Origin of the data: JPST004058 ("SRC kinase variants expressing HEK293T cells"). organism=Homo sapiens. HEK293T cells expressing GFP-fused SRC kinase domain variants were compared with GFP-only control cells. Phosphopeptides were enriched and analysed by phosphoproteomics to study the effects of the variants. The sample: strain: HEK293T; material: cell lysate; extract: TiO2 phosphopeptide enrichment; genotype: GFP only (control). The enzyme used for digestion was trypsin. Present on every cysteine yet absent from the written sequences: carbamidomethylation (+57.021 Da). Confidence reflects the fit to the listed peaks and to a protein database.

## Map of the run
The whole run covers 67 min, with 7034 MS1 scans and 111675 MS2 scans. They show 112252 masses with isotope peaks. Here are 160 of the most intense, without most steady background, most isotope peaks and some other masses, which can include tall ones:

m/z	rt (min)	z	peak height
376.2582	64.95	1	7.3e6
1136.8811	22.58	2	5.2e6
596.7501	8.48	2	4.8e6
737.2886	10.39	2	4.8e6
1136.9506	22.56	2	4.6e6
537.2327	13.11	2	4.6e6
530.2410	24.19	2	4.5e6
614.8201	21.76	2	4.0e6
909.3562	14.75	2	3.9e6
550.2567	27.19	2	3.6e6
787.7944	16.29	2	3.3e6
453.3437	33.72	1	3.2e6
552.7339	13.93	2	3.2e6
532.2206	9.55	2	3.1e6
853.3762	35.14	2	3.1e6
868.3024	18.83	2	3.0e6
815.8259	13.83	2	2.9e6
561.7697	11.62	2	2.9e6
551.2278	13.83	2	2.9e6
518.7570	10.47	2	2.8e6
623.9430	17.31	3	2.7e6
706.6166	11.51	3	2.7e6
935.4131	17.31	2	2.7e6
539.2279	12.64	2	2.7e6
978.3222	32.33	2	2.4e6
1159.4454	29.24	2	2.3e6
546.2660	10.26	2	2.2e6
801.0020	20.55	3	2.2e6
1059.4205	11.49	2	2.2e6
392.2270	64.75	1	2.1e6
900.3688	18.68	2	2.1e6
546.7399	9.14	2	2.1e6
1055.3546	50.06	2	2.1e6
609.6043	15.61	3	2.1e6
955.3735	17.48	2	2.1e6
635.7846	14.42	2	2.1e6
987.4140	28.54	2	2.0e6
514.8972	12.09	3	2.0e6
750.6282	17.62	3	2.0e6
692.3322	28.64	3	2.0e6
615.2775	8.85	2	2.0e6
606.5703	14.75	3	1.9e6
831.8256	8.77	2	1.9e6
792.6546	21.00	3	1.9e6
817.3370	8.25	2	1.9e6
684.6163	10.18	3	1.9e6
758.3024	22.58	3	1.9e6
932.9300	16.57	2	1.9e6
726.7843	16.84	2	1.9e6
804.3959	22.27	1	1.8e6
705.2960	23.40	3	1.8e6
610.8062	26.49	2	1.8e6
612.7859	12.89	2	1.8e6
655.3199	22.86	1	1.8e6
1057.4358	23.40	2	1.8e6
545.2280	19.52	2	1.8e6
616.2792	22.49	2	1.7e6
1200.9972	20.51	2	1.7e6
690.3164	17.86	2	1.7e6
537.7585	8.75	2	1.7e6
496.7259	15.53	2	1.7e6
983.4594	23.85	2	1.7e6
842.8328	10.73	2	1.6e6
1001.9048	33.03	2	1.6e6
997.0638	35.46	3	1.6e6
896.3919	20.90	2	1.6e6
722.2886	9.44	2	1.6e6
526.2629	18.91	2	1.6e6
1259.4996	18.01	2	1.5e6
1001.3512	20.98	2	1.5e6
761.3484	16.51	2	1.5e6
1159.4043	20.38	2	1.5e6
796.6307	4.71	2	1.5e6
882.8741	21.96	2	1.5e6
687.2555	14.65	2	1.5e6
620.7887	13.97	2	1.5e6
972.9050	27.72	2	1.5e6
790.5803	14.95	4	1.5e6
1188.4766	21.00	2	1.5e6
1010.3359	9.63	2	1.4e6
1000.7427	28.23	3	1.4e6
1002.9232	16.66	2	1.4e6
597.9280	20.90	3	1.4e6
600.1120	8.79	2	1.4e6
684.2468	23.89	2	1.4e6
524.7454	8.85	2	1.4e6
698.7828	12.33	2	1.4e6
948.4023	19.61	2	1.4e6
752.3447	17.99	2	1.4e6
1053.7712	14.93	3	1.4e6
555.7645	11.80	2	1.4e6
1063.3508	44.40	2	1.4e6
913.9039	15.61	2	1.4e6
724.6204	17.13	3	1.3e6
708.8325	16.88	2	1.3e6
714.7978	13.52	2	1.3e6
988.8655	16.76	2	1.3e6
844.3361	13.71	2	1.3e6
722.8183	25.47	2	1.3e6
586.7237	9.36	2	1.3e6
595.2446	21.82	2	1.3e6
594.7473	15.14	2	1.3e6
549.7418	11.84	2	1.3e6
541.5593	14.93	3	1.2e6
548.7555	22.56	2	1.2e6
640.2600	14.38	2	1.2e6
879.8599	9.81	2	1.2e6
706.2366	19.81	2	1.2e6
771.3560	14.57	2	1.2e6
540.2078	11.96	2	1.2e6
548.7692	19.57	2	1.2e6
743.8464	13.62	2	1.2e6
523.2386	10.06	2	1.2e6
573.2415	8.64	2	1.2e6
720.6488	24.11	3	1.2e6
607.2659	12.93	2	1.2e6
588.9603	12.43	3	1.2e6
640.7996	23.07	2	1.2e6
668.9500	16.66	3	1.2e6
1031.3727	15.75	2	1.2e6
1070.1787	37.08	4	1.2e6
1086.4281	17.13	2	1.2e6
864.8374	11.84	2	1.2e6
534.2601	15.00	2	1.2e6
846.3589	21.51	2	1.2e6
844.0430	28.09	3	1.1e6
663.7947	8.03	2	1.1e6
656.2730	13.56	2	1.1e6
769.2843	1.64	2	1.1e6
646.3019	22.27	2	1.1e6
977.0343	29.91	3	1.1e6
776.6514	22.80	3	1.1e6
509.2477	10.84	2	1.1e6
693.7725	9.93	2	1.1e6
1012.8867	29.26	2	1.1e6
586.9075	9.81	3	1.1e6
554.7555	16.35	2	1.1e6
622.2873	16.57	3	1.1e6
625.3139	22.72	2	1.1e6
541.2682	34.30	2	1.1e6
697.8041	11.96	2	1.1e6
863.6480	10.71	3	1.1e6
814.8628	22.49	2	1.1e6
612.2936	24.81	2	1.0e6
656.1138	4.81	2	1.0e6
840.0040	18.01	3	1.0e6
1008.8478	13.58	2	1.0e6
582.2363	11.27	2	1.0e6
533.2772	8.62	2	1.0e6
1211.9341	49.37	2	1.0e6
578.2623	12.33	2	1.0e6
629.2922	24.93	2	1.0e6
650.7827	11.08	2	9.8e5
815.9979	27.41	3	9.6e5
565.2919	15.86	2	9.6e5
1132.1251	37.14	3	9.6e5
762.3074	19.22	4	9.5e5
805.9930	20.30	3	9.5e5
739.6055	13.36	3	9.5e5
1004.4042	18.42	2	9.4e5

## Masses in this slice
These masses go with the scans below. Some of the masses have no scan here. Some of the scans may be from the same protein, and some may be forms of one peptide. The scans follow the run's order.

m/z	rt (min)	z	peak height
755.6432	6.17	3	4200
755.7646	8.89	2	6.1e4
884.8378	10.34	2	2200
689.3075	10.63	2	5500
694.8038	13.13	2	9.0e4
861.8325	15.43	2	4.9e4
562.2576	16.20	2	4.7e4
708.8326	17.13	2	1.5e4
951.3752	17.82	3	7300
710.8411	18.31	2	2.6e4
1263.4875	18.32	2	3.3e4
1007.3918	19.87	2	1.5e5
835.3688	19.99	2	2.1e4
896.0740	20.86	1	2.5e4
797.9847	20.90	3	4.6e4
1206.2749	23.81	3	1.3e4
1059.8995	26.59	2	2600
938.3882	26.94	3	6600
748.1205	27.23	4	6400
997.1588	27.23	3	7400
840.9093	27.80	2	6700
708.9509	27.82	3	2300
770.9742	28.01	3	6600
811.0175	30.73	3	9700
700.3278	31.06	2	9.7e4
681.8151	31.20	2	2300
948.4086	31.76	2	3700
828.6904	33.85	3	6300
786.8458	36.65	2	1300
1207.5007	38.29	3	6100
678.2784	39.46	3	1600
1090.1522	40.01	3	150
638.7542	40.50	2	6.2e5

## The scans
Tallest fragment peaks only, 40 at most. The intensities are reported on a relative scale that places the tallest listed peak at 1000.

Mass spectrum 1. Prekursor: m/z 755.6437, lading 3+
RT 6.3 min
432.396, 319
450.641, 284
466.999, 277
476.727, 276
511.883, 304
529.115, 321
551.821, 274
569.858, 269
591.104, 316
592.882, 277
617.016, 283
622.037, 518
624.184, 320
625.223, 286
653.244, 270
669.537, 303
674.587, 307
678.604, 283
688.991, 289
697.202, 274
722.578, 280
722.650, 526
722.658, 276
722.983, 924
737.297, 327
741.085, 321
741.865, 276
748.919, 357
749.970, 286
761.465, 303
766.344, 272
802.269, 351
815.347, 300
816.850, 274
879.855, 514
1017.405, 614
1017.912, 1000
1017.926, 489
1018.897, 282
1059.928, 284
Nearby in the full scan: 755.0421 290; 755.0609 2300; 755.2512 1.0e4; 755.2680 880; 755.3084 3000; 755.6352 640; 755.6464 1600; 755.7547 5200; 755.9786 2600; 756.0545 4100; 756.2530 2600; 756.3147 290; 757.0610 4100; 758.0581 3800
Suggested sequence: TESSTEGKEQEEKS[+79.9663]GEDGEK picked at isotope +1
Certainty: tentative
Labelled peaks: precursor-H3PO4+++ = 722.650 | precursor-H3PO4+++ iso1 = 722.983 | y14-H3PO4++ = 766.344 | y14++ = 815.347 | y15++ = 879.855 | y18++ = 1017.405 | y18++ iso1 = 1017.912

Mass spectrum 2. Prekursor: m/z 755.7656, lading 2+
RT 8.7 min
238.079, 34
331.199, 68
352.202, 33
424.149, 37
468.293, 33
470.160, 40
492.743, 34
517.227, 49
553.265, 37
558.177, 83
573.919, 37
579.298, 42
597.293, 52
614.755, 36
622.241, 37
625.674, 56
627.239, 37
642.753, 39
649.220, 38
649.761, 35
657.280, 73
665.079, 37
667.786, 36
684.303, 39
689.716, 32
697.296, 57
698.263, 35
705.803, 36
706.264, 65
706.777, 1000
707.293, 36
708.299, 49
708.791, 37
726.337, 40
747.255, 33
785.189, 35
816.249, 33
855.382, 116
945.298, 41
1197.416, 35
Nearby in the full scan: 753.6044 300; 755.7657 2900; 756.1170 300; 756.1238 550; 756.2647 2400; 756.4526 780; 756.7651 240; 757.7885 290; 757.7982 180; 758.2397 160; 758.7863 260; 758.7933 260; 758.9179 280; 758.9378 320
Suggested sequence: DS[+79.9663]DEEEEEHPSK
Certainty: firm
Labelled peaks: y3 = 331.199 | b5-H3PO4 = 558.177 | y5-H2O = 579.298 | y5 = 597.293 | y10++ = 614.755 | y11++ = 698.263 | precursor-H3PO4++ = 706.777 | y6 = 726.337 | precursor-NH3++ = 747.255 | b6 = 785.189 | b7-H3PO4 = 816.249 | y7 = 855.382 | b8-H3PO4 = 945.298

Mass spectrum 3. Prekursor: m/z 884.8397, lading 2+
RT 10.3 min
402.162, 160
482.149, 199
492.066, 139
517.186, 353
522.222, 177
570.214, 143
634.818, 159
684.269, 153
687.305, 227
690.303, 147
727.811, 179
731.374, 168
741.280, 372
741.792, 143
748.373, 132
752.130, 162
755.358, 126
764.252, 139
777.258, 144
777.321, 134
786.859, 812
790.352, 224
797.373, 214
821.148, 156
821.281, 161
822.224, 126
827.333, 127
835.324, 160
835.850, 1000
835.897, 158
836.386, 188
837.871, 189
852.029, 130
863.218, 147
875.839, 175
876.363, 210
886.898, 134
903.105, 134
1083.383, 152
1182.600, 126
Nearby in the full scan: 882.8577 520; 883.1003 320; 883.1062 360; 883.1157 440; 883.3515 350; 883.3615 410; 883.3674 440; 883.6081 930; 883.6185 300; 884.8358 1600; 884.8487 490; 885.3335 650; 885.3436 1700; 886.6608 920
Suggested sequence: SEANDAVNS[+79.9663]S[+79.9663]TKEEK
Certainty: tentative
Alternatives: SEANDAVNS[+79.9663]ST[+79.9663]KEEK - speculative; SEANDAVNSS[+79.9663]T[+79.9663]KEEK - speculative
Labelled peaks for the first candidate: b4 = 402.162 | b5 = 517.186 | b6-H2O = 570.214 | y11++ = 684.269 | b7 = 687.305 | y13-H3PO4++ = 727.811 | y12++ = 741.280 | precursor-H3PO4++ = 835.850 | precursor-H2O++ = 875.839

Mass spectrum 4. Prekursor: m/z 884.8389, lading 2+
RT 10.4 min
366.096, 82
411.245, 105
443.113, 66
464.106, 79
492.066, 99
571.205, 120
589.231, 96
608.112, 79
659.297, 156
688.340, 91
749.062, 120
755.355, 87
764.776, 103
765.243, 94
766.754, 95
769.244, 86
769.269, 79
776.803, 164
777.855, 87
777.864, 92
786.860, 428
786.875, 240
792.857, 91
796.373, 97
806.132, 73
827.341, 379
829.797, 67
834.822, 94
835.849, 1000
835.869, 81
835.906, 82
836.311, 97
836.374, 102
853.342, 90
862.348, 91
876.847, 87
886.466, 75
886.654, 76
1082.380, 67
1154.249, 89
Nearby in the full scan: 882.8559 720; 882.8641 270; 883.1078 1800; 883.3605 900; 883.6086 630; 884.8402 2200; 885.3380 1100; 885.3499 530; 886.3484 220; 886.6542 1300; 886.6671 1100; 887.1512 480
Suggested sequence: SEANDAVNS[+79.9663]S[+79.9663]TKEEK
Certainty: speculative
Alternatives: SEANDAVNS[+79.9663]ST[+79.9663]KEEK - speculative; SEANDAVNSS[+79.9663]T[+79.9663]KEEK - speculative
Labelled peaks for the first candidate: b6-NH3 = 571.205 | y13++ = 776.803 | precursor-H3PO4++ = 835.849 | y8 = 1082.380

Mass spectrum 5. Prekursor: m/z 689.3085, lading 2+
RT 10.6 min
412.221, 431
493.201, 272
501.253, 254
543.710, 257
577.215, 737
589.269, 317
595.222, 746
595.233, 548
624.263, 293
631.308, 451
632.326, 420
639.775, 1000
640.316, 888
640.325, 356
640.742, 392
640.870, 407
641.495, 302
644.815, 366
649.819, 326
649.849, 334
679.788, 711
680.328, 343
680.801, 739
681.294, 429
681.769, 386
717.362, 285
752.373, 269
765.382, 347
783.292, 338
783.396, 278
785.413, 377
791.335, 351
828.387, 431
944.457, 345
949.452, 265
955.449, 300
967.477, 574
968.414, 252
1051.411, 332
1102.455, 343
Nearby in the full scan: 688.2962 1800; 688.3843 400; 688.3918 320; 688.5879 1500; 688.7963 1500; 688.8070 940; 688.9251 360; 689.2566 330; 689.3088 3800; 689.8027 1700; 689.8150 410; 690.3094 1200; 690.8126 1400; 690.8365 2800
Suggested sequence: RSS[+79.9663]PSPPPSEEK
Certainty: fair
Alternatives: RS[+79.9663]SPSPPPSEEK - speculative
Labelled peaks for the first candidate: b5-H2O = 577.215 | b5 = 595.222 | precursor-H3PO4++ = 640.316 | precursor-NH3++ = 680.801 | y7-H2O = 765.382 | y7 = 783.396 | y9-H2O = 949.452 | y9 = 967.477 | b10 = 1102.455

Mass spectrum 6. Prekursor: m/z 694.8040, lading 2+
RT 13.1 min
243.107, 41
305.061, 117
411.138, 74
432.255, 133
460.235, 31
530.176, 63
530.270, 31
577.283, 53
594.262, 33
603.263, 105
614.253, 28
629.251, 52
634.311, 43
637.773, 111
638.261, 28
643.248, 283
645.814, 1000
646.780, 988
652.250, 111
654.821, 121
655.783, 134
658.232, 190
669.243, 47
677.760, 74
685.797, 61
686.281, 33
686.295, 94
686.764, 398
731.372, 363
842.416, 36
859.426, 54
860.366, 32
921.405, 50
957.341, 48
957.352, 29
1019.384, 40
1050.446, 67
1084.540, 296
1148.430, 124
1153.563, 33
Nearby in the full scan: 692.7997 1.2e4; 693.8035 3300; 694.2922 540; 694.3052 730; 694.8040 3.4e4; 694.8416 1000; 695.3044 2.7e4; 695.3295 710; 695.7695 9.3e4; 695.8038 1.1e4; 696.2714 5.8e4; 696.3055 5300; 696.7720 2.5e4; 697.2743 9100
Suggested sequence: no peptide assigned

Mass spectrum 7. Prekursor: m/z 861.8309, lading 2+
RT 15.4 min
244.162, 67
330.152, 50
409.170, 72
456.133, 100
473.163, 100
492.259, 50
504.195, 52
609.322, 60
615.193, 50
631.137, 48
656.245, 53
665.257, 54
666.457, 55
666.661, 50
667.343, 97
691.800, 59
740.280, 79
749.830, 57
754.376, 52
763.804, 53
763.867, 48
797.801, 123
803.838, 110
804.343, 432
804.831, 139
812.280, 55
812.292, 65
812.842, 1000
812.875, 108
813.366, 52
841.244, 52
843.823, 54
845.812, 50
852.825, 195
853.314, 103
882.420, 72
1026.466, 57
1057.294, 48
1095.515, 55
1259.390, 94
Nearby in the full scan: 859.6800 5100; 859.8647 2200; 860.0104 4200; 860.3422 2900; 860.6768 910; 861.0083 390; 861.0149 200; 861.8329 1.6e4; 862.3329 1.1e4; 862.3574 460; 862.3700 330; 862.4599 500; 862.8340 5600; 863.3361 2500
Suggested sequence: GADNDGS[+79.9663]GSESGYTTPK
Certainty: good
Alternatives: GADNDGSGS[+79.9663]ESGYTTPK - speculative
Labelled peaks for the first candidate: y2 = 244.162 | int SGYT = 409.170 | b5-NH3 = 456.133 | b5 = 473.163 | y5 = 609.322 | y14++ = 740.280 | y15++ = 797.801 | precursor-H3PO4++ = 812.842 | b9 = 841.244 | precursor-H2O++ = 852.825 | precursor-NH3++ = 853.314 | y8 = 882.420 | y10 = 1026.466 | b11 = 1057.294 | y11-H3PO4 = 1095.515 | b13-H2O = 1259.390

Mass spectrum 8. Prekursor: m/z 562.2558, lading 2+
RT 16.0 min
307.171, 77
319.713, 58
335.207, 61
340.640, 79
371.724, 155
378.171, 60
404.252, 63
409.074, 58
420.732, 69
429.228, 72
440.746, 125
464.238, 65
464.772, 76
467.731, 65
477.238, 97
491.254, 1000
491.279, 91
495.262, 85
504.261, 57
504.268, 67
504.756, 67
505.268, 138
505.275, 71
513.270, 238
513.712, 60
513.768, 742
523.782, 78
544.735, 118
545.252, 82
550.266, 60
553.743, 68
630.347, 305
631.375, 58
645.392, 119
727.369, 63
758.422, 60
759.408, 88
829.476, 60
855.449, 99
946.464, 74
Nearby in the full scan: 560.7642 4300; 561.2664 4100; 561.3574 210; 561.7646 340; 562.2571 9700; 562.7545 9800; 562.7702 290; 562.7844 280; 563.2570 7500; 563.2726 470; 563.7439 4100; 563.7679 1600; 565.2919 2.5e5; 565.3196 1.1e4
Suggested sequence: TS[+79.9663]PQPESGIK
Certainty: fair
Alternatives: T[+79.9663]SPQPESGIK - speculative
Labelled peaks for the first candidate: y4 = 404.252 | precursor-H3PO4++ = 513.270 | precursor-NH3++ = 553.743 | y6 = 630.347 | y8 = 855.449

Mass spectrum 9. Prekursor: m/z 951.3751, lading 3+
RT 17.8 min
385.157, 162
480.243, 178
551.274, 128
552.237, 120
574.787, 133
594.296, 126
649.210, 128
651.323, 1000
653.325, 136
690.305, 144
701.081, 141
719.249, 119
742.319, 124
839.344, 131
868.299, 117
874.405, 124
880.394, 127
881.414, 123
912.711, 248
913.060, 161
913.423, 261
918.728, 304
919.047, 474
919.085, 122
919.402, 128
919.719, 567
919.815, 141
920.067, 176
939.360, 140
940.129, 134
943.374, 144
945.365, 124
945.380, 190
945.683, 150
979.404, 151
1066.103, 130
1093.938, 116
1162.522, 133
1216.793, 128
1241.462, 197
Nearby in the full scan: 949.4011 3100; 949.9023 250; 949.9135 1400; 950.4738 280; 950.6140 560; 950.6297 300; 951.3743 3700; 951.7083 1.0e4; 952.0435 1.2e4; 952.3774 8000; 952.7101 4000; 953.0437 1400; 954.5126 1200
Suggested sequence: EQLS[+79.9663]ETEGS[+79.9663]GEDEPGNDPSETTQKK
Certainty: speculative
Alternatives: EQLS[+79.9663]ET[+79.9663]EGSGEDEPGNDPSETTQKK - speculative; EQLSET[+79.9663]EGS[+79.9663]GEDEPGNDPSETTQKK - speculative
Labelled peaks for the first candidate: b5-H2O = 649.210 | y12++ = 651.323 | precursor-H3PO4+++ = 918.728 | precursor-H2O+++ = 945.365 | precursor-NH3+++ = 945.683 | y22++ = 1241.462

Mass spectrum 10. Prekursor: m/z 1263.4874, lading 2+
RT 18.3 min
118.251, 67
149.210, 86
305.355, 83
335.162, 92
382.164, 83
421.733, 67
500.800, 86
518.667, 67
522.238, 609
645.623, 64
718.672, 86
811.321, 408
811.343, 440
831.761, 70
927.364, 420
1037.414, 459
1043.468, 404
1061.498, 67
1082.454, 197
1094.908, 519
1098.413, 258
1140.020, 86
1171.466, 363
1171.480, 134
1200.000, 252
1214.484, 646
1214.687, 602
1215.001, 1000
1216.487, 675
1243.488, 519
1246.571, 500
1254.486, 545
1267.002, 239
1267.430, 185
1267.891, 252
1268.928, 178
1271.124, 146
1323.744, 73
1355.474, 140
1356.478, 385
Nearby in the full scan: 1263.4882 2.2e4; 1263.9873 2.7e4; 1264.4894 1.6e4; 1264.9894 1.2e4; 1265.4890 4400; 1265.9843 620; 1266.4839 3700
Suggested sequence: HEAPSS[+79.9663]PISGQPCGDDQNAS[+79.9663]PSK
Certainty: speculative
Alternatives: HEAPSS[+79.9663]PISGQPCGDDQNASPS[+79.9663]K - speculative; HEAPSSPIS[+79.9663]GQPCGDDQNAS[+79.9663]PSK - speculative; HEAPS[+79.9663]SPISGQPCGDDQNAS[+79.9663]PSK - speculative
Labelled peaks for the first candidate: b5 = 522.238 | y7 = 811.343 | y20++ = 1094.908 | y10 = 1098.413 | b11 = 1171.480 | precursor-H3PO4++ = 1214.484 | precursor-H2O++ = 1254.486 | y12 = 1355.474

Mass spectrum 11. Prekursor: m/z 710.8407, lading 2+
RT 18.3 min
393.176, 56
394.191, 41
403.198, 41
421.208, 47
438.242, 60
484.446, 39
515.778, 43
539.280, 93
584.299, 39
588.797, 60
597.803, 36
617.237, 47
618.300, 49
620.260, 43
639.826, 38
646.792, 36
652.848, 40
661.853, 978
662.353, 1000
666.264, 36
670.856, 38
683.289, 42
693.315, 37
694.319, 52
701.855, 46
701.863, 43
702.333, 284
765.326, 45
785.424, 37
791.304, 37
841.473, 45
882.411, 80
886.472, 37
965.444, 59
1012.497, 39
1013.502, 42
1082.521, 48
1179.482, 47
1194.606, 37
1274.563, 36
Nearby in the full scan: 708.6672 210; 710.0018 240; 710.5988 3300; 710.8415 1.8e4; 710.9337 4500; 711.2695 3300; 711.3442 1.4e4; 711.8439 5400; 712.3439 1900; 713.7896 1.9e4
Suggested sequence: KLS[+79.9663]SGETVTYQK
Certainty: good
Alternatives: KLSS[+79.9663]GETVTYQK - speculative
Labelled peaks for the first candidate: int TYQ = 393.176 | y3-NH3 = 421.208 | y3 = 438.242 | y4 = 539.280 | b6-H3PO4 = 584.299 | b11-H3PO4++ = 588.797 | y11-H3PO4++ = 597.803 | y11++ = 646.792 | precursor-H3PO4++ = 661.853 | precursor-H3PO4++ iso1 = 662.353 | precursor-NH3++ = 702.333 | b7-H2O = 765.326 | b8 = 882.411 | b9-H2O = 965.444 | y9 = 1012.497 | y9 iso1 = 1013.502 | y10 = 1179.482 | y11-H3PO4 = 1194.606 | b11 = 1274.563

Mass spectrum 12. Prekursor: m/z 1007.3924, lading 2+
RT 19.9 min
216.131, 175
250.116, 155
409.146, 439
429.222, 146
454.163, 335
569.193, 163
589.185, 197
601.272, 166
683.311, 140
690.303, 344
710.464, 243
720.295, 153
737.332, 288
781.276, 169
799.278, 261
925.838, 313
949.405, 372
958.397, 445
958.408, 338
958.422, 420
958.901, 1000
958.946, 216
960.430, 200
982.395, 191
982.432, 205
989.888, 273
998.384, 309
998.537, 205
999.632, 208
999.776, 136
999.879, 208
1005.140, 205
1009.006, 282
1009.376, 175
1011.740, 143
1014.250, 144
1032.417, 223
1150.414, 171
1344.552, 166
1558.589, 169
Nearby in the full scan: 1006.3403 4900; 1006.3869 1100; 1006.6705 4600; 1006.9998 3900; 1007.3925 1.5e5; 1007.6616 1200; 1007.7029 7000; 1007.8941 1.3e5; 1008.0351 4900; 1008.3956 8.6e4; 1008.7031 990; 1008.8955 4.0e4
Suggested sequence: KSS[+79.9663]ADTEFSDECTTAER
Certainty: tentative
Alternatives: KS[+79.9663]SADTEFSDECTTAER - speculative
Labelled peaks for the first candidate: b2 = 216.131 | b4 = 454.163 | b5 = 569.193 | y6-NH3 = 720.295 | y6 = 737.332 | b7-H2O = 781.276 | b7 = 799.278 | precursor-H3PO4++ = 958.397 | precursor-H3PO4++ iso1 = 958.901 | precursor-H2O++ = 998.384 | y11 = 1344.552

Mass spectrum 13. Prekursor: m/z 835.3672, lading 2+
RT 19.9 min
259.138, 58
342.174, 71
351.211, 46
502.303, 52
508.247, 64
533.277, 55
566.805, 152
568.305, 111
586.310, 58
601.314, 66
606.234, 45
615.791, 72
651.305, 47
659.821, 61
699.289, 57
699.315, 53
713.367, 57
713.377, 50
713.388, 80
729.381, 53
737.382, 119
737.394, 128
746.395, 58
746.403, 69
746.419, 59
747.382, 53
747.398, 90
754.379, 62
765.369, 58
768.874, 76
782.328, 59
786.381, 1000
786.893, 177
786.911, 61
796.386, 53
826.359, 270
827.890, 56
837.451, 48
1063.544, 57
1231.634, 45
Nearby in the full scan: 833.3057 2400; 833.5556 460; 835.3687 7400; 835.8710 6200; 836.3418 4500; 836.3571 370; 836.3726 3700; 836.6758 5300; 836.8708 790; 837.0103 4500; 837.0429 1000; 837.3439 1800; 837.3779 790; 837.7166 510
Suggested sequence: GSKS[+79.9663]PS[+79.9663]PRPNMPVR
Certainty: good
Labelled peaks: b4-H3PO4 = 342.174 | int PRP = 351.211 | y10-H3PO4++ = 566.805 | b6-H3PO4 = 606.234 | y10++ = 615.791 | y11++ = 699.289 | b13-H3PO4++ = 699.315 | y6 = 713.377 | precursor-H3PO4++ = 786.381 | precursor-H2O++ = 826.359

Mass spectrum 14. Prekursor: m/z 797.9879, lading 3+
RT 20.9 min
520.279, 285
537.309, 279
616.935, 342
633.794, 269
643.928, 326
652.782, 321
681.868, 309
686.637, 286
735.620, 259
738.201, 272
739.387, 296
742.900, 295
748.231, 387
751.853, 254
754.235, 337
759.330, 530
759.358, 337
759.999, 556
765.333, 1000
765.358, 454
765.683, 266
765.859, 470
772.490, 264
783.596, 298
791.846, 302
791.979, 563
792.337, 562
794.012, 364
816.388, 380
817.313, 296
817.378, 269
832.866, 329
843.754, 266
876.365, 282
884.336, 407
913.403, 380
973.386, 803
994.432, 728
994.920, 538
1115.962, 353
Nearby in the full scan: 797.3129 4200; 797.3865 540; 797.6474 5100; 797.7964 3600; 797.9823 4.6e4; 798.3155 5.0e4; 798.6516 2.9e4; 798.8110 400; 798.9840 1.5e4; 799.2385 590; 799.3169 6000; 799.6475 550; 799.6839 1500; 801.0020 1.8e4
Suggested sequence: not identified

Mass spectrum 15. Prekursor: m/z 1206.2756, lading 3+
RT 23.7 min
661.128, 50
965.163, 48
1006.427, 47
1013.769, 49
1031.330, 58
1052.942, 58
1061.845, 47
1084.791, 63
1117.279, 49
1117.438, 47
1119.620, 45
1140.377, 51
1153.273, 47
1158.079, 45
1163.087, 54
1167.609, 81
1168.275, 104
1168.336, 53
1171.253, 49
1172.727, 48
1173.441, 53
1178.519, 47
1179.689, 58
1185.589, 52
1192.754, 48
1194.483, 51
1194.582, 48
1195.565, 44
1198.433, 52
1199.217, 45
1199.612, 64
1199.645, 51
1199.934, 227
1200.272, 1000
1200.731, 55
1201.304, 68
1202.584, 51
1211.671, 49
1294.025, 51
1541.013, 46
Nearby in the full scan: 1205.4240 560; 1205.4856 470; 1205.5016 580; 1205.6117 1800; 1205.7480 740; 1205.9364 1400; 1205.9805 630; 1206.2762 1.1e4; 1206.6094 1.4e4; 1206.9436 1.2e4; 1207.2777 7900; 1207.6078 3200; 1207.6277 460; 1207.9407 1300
Suggested sequence: unknown

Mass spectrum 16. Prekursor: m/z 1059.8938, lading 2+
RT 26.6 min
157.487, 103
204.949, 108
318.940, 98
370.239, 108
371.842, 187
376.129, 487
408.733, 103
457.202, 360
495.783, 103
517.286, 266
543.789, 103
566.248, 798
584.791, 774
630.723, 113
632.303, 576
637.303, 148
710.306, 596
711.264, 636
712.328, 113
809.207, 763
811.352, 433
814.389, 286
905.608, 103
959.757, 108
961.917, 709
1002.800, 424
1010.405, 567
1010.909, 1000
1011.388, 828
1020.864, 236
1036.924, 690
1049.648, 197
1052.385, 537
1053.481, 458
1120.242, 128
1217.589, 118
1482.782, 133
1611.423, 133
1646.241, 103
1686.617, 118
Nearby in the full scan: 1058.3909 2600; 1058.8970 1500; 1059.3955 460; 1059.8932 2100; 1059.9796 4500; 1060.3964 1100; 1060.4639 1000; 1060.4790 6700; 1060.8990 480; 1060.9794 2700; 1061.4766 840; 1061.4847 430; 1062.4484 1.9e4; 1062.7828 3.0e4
Suggested sequence: CQSVS[+79.9663]S[+79.9663]AGELETENYER
Certainty: good
Labelled peaks: b3 = 376.129 | y5 = 710.306 | b6 = 809.207 | y6 = 811.352 | precursor-H3PO4++ = 1010.909 | y8 = 1053.481

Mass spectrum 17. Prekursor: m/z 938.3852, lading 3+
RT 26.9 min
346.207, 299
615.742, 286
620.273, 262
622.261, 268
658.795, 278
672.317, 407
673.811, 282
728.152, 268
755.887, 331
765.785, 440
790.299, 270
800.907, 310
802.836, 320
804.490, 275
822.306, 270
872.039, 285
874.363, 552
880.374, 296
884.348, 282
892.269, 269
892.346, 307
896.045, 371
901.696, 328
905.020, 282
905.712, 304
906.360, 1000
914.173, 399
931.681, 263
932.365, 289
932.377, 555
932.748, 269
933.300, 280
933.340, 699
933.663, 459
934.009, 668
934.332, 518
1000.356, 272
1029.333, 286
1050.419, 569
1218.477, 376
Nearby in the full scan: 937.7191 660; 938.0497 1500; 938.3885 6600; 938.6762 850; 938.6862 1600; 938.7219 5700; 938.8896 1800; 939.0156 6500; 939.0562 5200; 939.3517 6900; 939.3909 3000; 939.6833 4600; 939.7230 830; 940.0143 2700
Suggested sequence: ITYTRS[+79.9663]PDGDGVGNSYIEDNDDDSK
Certainty: tentative
Alternatives: ITYTRSPDGDGVGNSY[+79.9663]IEDNDDDSK - speculative
Labelled peaks for the first candidate: b11++ = 622.261 | y7-H2O = 790.299 | precursor-H3PO4+++ = 905.712 | precursor-H2O+++ = 932.377 | y9 = 1050.419 | y22++ = 1218.477

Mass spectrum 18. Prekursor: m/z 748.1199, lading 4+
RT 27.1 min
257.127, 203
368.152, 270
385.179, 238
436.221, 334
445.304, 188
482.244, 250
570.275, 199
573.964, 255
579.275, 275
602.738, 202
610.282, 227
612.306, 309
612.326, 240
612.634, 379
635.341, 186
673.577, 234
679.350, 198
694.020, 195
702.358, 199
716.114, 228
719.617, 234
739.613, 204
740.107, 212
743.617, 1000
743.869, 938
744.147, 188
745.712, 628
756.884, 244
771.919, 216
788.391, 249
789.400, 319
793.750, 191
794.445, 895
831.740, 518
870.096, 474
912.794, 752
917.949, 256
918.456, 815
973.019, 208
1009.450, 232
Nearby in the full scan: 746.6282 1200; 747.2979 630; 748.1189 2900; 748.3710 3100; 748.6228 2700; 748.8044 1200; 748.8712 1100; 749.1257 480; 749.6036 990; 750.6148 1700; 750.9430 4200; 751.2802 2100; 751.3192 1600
Suggested sequence: QQQLEEEAAKPPEPEKPVS[+79.9663]PPPVEQK
Certainty: good
Labelled peaks: b2 = 257.127 | b3-NH3 = 368.152 | b3 = 385.179 | y10-H2O++ = 570.275 | y10++ = 579.275 | b5-NH3 = 610.282 | y16+++ = 612.306 | y19+++ = 702.358 | precursor-H2O++++ = 743.617 | precursor-NH3++++ = 743.869 | y14-H3PO4++ = 771.919 | b14++ = 788.391 | y7 = 794.445 | y16++ = 917.949 | b9-H2O = 1009.450

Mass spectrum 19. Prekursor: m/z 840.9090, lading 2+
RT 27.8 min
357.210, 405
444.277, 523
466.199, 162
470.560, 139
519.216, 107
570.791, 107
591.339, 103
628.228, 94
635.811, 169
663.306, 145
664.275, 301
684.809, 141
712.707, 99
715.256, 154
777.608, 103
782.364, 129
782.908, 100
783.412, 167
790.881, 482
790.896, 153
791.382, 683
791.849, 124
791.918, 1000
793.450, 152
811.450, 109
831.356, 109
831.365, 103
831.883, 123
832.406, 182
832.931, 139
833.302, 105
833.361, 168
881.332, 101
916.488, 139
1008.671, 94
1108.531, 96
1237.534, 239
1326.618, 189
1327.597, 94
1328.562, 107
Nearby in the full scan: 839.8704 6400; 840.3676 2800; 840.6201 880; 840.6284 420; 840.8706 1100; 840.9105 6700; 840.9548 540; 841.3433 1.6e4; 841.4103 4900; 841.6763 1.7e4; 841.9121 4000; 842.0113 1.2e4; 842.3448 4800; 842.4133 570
Suggested sequence: KIDPSSS[+79.9663]LEAEPLSK
Certainty: speculative
Alternatives: KIDPSS[+79.9663]SLEAEPLSK - speculative; KIDPS[+79.9663]SSLEAEPLSK - speculative
Labelled peaks for the first candidate: b3 = 357.210 | y4 = 444.277 | precursor-H3PO4++ = 791.918 | precursor-NH3++ = 832.406 | b11 = 1237.534

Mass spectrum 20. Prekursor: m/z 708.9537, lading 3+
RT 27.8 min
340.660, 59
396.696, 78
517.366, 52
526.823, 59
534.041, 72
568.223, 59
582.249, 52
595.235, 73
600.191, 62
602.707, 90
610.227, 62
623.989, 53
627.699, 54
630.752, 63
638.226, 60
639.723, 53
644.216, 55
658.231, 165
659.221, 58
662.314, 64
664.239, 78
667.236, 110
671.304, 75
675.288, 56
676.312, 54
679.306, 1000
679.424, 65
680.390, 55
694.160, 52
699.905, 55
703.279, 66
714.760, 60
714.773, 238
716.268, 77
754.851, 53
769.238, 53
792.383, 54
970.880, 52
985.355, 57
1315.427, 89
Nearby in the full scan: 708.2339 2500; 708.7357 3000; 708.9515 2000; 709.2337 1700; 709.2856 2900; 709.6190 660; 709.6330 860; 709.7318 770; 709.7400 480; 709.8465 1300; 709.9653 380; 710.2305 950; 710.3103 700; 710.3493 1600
Suggested sequence: GQS[+79.9663]DENKDDYTIPDEYR
Certainty: speculative
Alternatives: GQSDENKDDY[+79.9663]TIPDEYR - speculative; GQSDENKDDYT[+79.9663]IPDEYR - speculative
Labelled peaks for the first candidate: y6++ = 396.696 | y4 = 582.249 | b11-H2O++ = 658.231 | b11++ = 667.236 | y5 = 679.306 | b6-NH3 = 694.160 | precursor-NH3+++ = 703.279 | b12-H2O++ = 714.773 | y6 = 792.383 | b11-H2O = 1315.427

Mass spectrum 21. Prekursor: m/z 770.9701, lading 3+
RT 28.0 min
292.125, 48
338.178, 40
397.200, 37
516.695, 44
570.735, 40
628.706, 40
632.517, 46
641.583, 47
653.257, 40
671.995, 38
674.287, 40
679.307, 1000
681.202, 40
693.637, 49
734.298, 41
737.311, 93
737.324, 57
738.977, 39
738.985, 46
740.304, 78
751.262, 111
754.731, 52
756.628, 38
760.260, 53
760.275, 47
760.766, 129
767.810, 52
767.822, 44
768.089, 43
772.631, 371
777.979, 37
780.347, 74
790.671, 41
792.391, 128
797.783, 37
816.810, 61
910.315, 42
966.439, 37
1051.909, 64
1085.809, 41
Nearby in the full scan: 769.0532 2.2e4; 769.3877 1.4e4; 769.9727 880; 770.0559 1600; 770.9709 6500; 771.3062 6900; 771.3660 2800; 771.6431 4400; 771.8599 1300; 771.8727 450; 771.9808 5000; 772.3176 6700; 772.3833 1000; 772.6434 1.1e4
Suggested sequence: ADGQS[+79.9663]DENKDDYTIPDEYR
Certainty: speculative
Alternatives: ADGQSDENKDDYT[+79.9663]IPDEYR - speculative; ADGQSDENKDDY[+79.9663]TIPDEYR - speculative
Labelled peaks for the first candidate: y5 = 679.307 | b13-H2O++ = 751.262 | b13++ = 760.260 | b14-H3PO4++ = 767.822 | y6 = 792.391 | b14++ = 816.810

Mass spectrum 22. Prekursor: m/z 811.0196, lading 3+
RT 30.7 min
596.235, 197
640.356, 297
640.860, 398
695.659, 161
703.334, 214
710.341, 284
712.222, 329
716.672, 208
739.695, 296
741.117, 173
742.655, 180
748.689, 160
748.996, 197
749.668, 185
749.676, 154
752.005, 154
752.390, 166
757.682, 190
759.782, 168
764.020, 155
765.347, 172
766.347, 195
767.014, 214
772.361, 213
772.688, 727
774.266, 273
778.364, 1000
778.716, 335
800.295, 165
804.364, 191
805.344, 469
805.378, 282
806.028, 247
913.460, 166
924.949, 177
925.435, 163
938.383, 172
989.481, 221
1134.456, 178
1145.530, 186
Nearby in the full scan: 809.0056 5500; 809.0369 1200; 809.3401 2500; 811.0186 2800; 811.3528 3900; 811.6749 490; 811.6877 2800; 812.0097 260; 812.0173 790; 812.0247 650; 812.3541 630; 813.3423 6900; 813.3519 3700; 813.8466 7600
Suggested sequence: ADTS[+79.9663]QEICS[+79.9663]PRLPISASHSSK
Certainty: tentative
Alternatives: ADT[+79.9663]SQEICS[+79.9663]PRLPISASHSSK - speculative
Labelled peaks for the first candidate: y12++ = 640.356 | y12++ iso1 = 640.860 | y7 = 703.334 | b6 = 712.222 | y19+++ = 748.996 | b12++ = 759.782 | precursor-H3PO4+++ = 778.364 | precursor-NH3+++ = 805.344 | y9 = 913.460 | y16++ = 924.949 | b20-NH3++ = 1134.456

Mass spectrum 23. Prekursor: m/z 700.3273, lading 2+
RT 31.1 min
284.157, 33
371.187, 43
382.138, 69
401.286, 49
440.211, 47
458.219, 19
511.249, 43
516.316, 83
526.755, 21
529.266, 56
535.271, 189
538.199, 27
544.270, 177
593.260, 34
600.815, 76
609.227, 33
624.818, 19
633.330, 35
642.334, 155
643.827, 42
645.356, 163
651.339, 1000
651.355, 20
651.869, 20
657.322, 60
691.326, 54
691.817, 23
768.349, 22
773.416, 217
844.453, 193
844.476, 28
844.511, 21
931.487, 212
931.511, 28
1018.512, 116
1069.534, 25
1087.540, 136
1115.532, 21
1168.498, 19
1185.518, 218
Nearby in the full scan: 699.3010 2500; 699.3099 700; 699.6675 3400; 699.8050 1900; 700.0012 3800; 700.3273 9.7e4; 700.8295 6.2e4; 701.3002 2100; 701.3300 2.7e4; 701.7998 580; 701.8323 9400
Suggested sequence: TLS[+79.9663]SSAQEDIIR
Certainty: firm
Labelled peaks: b3-H3PO4 = 284.157 | b3 = 382.138 | y3 = 401.286 | b5-H3PO4 = 458.219 | y4 = 516.316 | b6-H3PO4 = 529.266 | y10-H3PO4++ = 544.270 | y10++ = 593.260 | y11-H3PO4++ = 600.815 | b6-H2O = 609.227 | y5 = 645.356 | precursor-H3PO4++ = 651.339 | b7-H3PO4 = 657.322 | precursor-H2O++ = 691.326 | precursor-NH3++ = 691.817 | y6 = 773.416 | y7 = 844.453 | y8 = 931.487 | y9 = 1018.512 | y10-H3PO4 = 1087.540 | y10-NH3 = 1168.498 | y10 = 1185.518

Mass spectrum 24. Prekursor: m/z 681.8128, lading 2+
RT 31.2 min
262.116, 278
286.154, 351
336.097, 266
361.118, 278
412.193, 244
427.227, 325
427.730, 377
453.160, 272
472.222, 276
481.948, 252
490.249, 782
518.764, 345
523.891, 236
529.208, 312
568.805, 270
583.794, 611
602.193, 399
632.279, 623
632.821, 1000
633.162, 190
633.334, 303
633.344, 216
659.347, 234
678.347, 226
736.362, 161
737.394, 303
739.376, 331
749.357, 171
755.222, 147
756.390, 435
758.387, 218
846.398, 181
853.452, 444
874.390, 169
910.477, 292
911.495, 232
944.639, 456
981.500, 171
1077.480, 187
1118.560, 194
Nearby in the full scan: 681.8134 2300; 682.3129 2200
Suggested sequence: VWS[+79.9663]GPPAVGQER
Certainty: firm
Labelled peaks: b2 = 286.154 | b4-H3PO4 = 412.193 | y8++ = 427.227 | b3 = 453.160 | y4-NH3 = 472.222 | y10-H3PO4++ = 490.249 | y11++ = 632.279 | precursor-H3PO4++ = 632.821 | y6 = 659.347 | y7-NH3 = 739.376 | y7 = 756.390 | y8 = 853.452 | b8 = 874.390 | y9 = 910.477 | y10 = 1077.480

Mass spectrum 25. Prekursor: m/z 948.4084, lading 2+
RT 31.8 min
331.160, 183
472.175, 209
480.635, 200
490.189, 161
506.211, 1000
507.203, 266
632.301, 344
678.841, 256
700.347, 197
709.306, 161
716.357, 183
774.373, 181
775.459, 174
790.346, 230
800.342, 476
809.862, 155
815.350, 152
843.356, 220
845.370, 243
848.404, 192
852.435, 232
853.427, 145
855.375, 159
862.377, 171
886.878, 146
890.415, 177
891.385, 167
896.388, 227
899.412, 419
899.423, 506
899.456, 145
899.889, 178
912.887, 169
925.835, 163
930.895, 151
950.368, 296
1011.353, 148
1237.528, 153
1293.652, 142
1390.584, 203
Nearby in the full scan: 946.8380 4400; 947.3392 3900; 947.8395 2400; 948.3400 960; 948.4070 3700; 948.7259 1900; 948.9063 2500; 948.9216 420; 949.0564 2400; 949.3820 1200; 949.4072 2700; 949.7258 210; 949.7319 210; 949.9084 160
Suggested sequence: SSSGGGGGLLLHAS[+79.9663]EPESSS
Certainty: tentative
Alternatives: S[+79.9663]SSGGGGGLLLHASEPESSS - speculative
Labelled peaks for the first candidate: b7-H2O = 472.175 | b7 = 490.189 | y5 = 506.211 | b18-H2O++ = 843.356 | b19-H2O++ = 886.878 | precursor-H3PO4++ = 899.412 | b15 = 1390.584

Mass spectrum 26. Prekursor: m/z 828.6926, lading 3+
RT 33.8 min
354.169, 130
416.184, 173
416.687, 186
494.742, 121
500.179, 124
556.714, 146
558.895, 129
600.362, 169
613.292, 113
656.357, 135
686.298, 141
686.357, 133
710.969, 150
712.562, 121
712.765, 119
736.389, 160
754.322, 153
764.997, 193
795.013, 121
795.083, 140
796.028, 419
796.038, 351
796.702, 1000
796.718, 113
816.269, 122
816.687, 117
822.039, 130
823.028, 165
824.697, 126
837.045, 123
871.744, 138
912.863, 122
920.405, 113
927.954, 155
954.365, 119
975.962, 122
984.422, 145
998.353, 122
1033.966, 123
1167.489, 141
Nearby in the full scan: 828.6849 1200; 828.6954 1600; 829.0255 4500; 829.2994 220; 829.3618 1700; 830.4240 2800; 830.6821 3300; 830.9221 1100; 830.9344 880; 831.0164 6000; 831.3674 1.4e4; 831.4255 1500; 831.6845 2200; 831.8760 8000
Suggested sequence: [-17.0265]-QLEYQQLEDDKLSQKS[+79.9663]S[+79.9663]SSK
Certainty: speculative
Alternatives: [-17.0265]-QLEYQQLEDDKLSQKS[+79.9663]SSS[+79.9663]K - speculative; [-17.0265]-QLEYQQLEDDKLS[+79.9663]QKS[+79.9663]SSSK - speculative; [-17.0265]-QLEYQQLEDDKLSQKS[+79.9663]SS[+79.9663]SK - speculative
Labelled peaks for the first candidate: b3 = 354.169 | y12-H3PO4++ = 686.298 | y17+++ = 710.969 | precursor-H3PO4+++ = 796.028 | precursor-NH3+++ = 823.028 | y15++ = 920.405 | y16++ = 984.422 | y8 = 998.353

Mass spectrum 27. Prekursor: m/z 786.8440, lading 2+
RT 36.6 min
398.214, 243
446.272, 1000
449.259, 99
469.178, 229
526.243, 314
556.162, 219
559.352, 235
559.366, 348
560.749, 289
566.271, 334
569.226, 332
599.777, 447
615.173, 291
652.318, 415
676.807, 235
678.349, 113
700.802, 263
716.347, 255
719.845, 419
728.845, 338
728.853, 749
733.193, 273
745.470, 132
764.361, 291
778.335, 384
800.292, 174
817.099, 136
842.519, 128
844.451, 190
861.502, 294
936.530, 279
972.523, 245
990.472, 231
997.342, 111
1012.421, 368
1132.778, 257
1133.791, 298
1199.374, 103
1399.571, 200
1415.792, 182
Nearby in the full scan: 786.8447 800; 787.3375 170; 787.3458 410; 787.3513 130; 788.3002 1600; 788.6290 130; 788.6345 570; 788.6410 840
Suggested sequence: ATSDEEDS[+79.9663]VLSIAR
Certainty: tentative
Alternatives: ATS[+79.9663]DEEDSVLSIAR - speculative
Labelled peaks for the first candidate: y4 = 446.272 | y9-H2O++ = 526.243 | y5 = 559.352 | y10++ = 599.777 | y12++ = 700.802 | precursor-NH3++ = 778.335

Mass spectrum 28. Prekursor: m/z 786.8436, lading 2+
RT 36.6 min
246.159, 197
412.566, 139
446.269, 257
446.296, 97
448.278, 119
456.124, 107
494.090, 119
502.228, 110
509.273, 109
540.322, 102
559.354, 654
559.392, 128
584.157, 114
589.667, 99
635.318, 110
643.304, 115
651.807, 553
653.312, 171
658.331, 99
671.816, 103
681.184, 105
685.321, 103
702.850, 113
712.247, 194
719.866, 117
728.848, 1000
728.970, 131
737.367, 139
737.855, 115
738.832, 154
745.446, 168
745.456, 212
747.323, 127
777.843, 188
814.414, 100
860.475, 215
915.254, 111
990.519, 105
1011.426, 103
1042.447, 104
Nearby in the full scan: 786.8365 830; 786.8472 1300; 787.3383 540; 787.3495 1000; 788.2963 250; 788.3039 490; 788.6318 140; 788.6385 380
Suggested sequence: ATS[+79.9663]DEEDSVLSIAR
Certainty: good
Alternatives: AT[+79.9663]SDEEDSVLSIAR - speculative
Labelled peaks for the first candidate: y2 = 246.159 | y4 = 446.269 | y5 = 559.354 | b5 = 584.157 | y12-H3PO4++ = 651.807 | precursor-H3PO4++ = 737.855 | y7 = 745.456 | precursor-H2O++ = 777.843 | y8 = 860.475 | b8 = 915.254

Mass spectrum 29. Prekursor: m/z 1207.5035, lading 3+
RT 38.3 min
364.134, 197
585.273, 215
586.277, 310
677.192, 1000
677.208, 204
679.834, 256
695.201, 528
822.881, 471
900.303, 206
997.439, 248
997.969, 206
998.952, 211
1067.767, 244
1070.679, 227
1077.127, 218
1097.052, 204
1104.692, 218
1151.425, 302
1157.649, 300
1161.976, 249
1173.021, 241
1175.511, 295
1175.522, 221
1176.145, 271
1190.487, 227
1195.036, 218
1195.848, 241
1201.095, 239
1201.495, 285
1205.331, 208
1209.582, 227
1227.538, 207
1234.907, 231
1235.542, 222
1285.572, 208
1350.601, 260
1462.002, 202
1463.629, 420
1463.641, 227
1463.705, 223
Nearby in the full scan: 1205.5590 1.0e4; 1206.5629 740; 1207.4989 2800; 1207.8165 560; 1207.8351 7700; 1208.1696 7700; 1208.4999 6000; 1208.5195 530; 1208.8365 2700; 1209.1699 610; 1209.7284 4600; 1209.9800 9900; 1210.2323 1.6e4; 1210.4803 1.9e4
Suggested sequence: [-17.0265]-QGSGS[+79.9663]SQPMEVQEGYGFGSGDDPYSSAEPHVSGVK
Certainty: speculative
Alternatives: [-17.0265]-QGS[+79.9663]GSSQPMEVQEGYGFGSGDDPYSSAEPHVSGVK - speculative; [-17.0265]-QGSGSS[+79.9663]QPMEVQEGYGFGSGDDPYSSAEPHVSGVK - speculative
Labelled peaks for the first candidate: int PMEVQ = 585.273 | b7-H2O = 677.192 | b7 = 695.201 | y16++ = 822.881 | b11 = 1151.425 | precursor-H2O+++ = 1201.495 | y24++ = 1235.542 | y28++ = 1463.641

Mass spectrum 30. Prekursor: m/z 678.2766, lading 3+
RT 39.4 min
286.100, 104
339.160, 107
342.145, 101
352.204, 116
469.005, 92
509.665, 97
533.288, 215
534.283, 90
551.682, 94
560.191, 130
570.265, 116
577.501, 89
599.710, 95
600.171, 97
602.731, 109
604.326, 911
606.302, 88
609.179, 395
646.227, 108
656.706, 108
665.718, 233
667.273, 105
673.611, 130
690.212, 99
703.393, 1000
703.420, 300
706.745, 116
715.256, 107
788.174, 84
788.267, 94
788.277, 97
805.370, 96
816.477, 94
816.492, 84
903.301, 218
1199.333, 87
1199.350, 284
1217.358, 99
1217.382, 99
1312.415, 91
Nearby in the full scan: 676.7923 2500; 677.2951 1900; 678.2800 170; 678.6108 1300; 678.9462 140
Suggested sequence: HSNS[+79.9663]NS[+79.9663]VDDTIVALNMR
Certainty: speculative
Alternatives: HS[+79.9663]NSNS[+79.9663]VDDTIVALNMR - speculative; HS[+79.9663]NS[+79.9663]NSVDDTIVALNMR - speculative
Labelled peaks for the first candidate: y6++ = 352.204 | b9-H3PO4++ = 509.665 | y4 = 533.288 | b10-H3PO4++ = 560.191 | b10-H2O++ = 600.171 | y5 = 604.326 | b10++ = 609.179 | b11++ = 665.718 | y6 = 703.393 | b12-NH3++ = 706.745 | b12++ = 715.256 | b7-H3PO4 = 788.277 | y7 = 816.477 | b8-H3PO4 = 903.301 | b10-H2O = 1199.333 | b10 = 1217.358

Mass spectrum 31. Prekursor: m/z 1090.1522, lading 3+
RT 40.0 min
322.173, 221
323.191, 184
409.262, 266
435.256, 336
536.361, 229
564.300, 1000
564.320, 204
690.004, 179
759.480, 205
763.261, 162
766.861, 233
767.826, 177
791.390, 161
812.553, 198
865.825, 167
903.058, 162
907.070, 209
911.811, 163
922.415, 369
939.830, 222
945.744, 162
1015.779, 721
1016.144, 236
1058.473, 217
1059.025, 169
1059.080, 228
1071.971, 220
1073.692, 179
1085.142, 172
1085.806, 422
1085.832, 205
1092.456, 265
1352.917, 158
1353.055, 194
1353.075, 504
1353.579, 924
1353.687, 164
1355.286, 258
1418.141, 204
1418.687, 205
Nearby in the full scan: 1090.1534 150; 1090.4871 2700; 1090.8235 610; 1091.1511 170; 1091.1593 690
Suggested sequence: [-17.0265]-QLPLEPES[+79.9663]PSGQVGPRPAPPQEES[+79.9663]PSSEAK
Certainty: tentative
Alternatives: [-17.0265]-QLPLEPES[+79.9663]PSGQVGPRPAPPQEESPS[+79.9663]SEAK - speculative; [-17.0265]-QLPLEPES[+79.9663]PSGQVGPRPAPPQEESPSS[+79.9663]EAK - speculative
Labelled peaks for the first candidate: b3 = 322.173 | b4 = 435.256 | b5 = 564.300 | y17++ = 922.415 | y21-H3PO4++ = 1059.025 | y25++ = 1353.075 | y25++ iso1 = 1353.579 | b26++ = 1418.141

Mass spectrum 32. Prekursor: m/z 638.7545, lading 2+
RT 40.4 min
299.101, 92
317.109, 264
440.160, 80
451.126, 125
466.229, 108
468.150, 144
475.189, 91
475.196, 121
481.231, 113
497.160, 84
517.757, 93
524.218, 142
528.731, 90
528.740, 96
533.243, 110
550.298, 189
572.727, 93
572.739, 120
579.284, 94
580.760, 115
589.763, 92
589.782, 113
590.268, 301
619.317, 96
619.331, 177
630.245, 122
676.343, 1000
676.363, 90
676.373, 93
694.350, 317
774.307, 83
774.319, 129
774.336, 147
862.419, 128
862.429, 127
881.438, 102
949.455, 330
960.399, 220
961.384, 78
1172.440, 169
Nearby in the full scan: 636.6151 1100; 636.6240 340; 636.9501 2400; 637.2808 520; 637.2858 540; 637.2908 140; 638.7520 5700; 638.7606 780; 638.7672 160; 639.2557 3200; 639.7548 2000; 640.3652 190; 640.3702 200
Suggested sequence: NDSWGS[+79.9663]FDLR
Certainty: firm
Labelled peaks: b3-H2O = 299.101 | b3 = 317.109 | y8++ = 524.218 | y4 = 550.298 | y9-H2O++ = 572.727 | precursor-H3PO4++ = 589.763 | y5-H3PO4 = 619.317 | precursor-NH3++ = 630.245 | y6-H3PO4 = 676.343 | y6 = 774.319 | y7-H3PO4 = 862.419 | y8-H3PO4 = 949.455 | y7 = 960.399

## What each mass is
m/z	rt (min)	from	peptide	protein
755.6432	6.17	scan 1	TESSTEGKEQEEKS[+79.9663]GEDGEK picked at isotope +1 (uncertain)	MATR3, if the peptide is right
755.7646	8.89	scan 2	DS[+79.9663]DEEEEEHPSK	NUP98
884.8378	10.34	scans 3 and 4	SEANDAVNS[+79.9663]S[+79.9663]TKEEK (site uncertain)	CASC3
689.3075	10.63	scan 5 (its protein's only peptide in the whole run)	RSS[+79.9663]PSPPPSEEK (site uncertain)	SNX11 (rests on one peptide)
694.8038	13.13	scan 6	unlabelled	-
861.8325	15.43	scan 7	GADNDGS[+79.9663]GSESGYTTPK (site uncertain)	NUFIP2
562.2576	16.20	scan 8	TS[+79.9663]PQPESGIK (site uncertain)	RILPL1
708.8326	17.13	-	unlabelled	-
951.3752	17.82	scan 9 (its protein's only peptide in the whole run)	EQLS[+79.9663]ETEGS[+79.9663]GEDEPGNDPSETTQKK (only a guess)	USP4, if the peptide is right (rests on one peptide)
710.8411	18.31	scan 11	KLS[+79.9663]SGETVTYQK (site uncertain)	USP45
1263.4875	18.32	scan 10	HEAPSS[+79.9663]PISGQPCGDDQNAS[+79.9663]PSK (only a guess)	NCOR1, if the peptide is right
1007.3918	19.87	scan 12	KSS[+79.9663]ADTEFSDECTTAER (site uncertain)	YTHDC2
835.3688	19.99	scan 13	GSKS[+79.9663]PS[+79.9663]PRPNMPVR	YTHDC2
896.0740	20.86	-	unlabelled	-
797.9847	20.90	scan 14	unlabelled	-
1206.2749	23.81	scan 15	unlabelled	-
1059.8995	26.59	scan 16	CQSVS[+79.9663]S[+79.9663]AGELETENYER	TGS1
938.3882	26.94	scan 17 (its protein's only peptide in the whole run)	ITYTRS[+79.9663]PDGDGVGNSYIEDNDDDSK (only a guess)	FBXO9, if the peptide is right (rests on one peptide)
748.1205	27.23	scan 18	QQQLEEEAAKPPEPEKPVS[+79.9663]PPPVEQK	NCOR1
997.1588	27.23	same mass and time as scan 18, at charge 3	QQQLEEEAAKPPEPEKPVS[+79.9663]PPPVEQK	NCOR1
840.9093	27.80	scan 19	KIDPSSS[+79.9663]LEAEPLSK (only a guess)	TICRR, if the peptide is right
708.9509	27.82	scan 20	GQS[+79.9663]DENKDDYTIPDEYR (only a guess)	MATR3, if the peptide is right
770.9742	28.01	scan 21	ADGQS[+79.9663]DENKDDYTIPDEYR (only a guess)	MATR3, if the peptide is right
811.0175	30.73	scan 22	ADTS[+79.9663]QEICS[+79.9663]PRLPISASHSSK (site uncertain)	NUP98
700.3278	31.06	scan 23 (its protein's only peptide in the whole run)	TLS[+79.9663]SSAQEDIIR	SH2D4A (rests on one peptide)
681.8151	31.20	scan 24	VWS[+79.9663]GPPAVGQER	RBSN
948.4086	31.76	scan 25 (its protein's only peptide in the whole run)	SSSGGGGGLLLHAS[+79.9663]EPESSS (only a guess)	NKX6-1, if the peptide is right (rests on one peptide)
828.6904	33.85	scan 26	[-17.0265]-QLEYQQLEDDKLSQKS[+79.9663]S[+79.9663]SSK (only a guess)	EPB41L3, if the peptide is right
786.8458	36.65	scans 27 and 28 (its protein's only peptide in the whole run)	ATS[+79.9663]DEEDSVLSIAR (site uncertain)	ANKRD36 (rests on one peptide)
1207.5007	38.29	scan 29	[-17.0265]-QGSGS[+79.9663]SQPMEVQEGYGFGSGDDPYSSAEPHVSGVK (only a guess)	TRIM28, if the peptide is right
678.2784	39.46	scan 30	HSNS[+79.9663]NS[+79.9663]VDDTIVALNMR (site uncertain)	NUP98
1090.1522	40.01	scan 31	[-17.0265]-QLPLEPES[+79.9663]PSGQVGPRPAPPQEES[+79.9663]PSSEAK (only a guess)	MAP7D1, if the peptide is right
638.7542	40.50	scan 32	NDSWGS[+79.9663]FDLR	NUFIP2

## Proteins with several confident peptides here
- Scans 2, 22 and 30: 3 peptides of Nuclear pore complex protein Nup98-Nup96 (NUP98, P52948). These scans cover residues 678-694, 887-898 and 1020-1040 of its 1817 residues.
- Scans 7 and 32: 2 peptides of FMR1-interacting protein NUFIP2 (NUFIP2, Q7Z417). These scans cover residues 206-222 and 650-659 of its 695 residues.
- Scans 12 and 13: 2 peptides of 3'-5' RNA helicase YTHDC2 (YTHDC2, Q9H6S0). These scans cover residues 1200-1216 and 1276-1289 of its 1430 residues.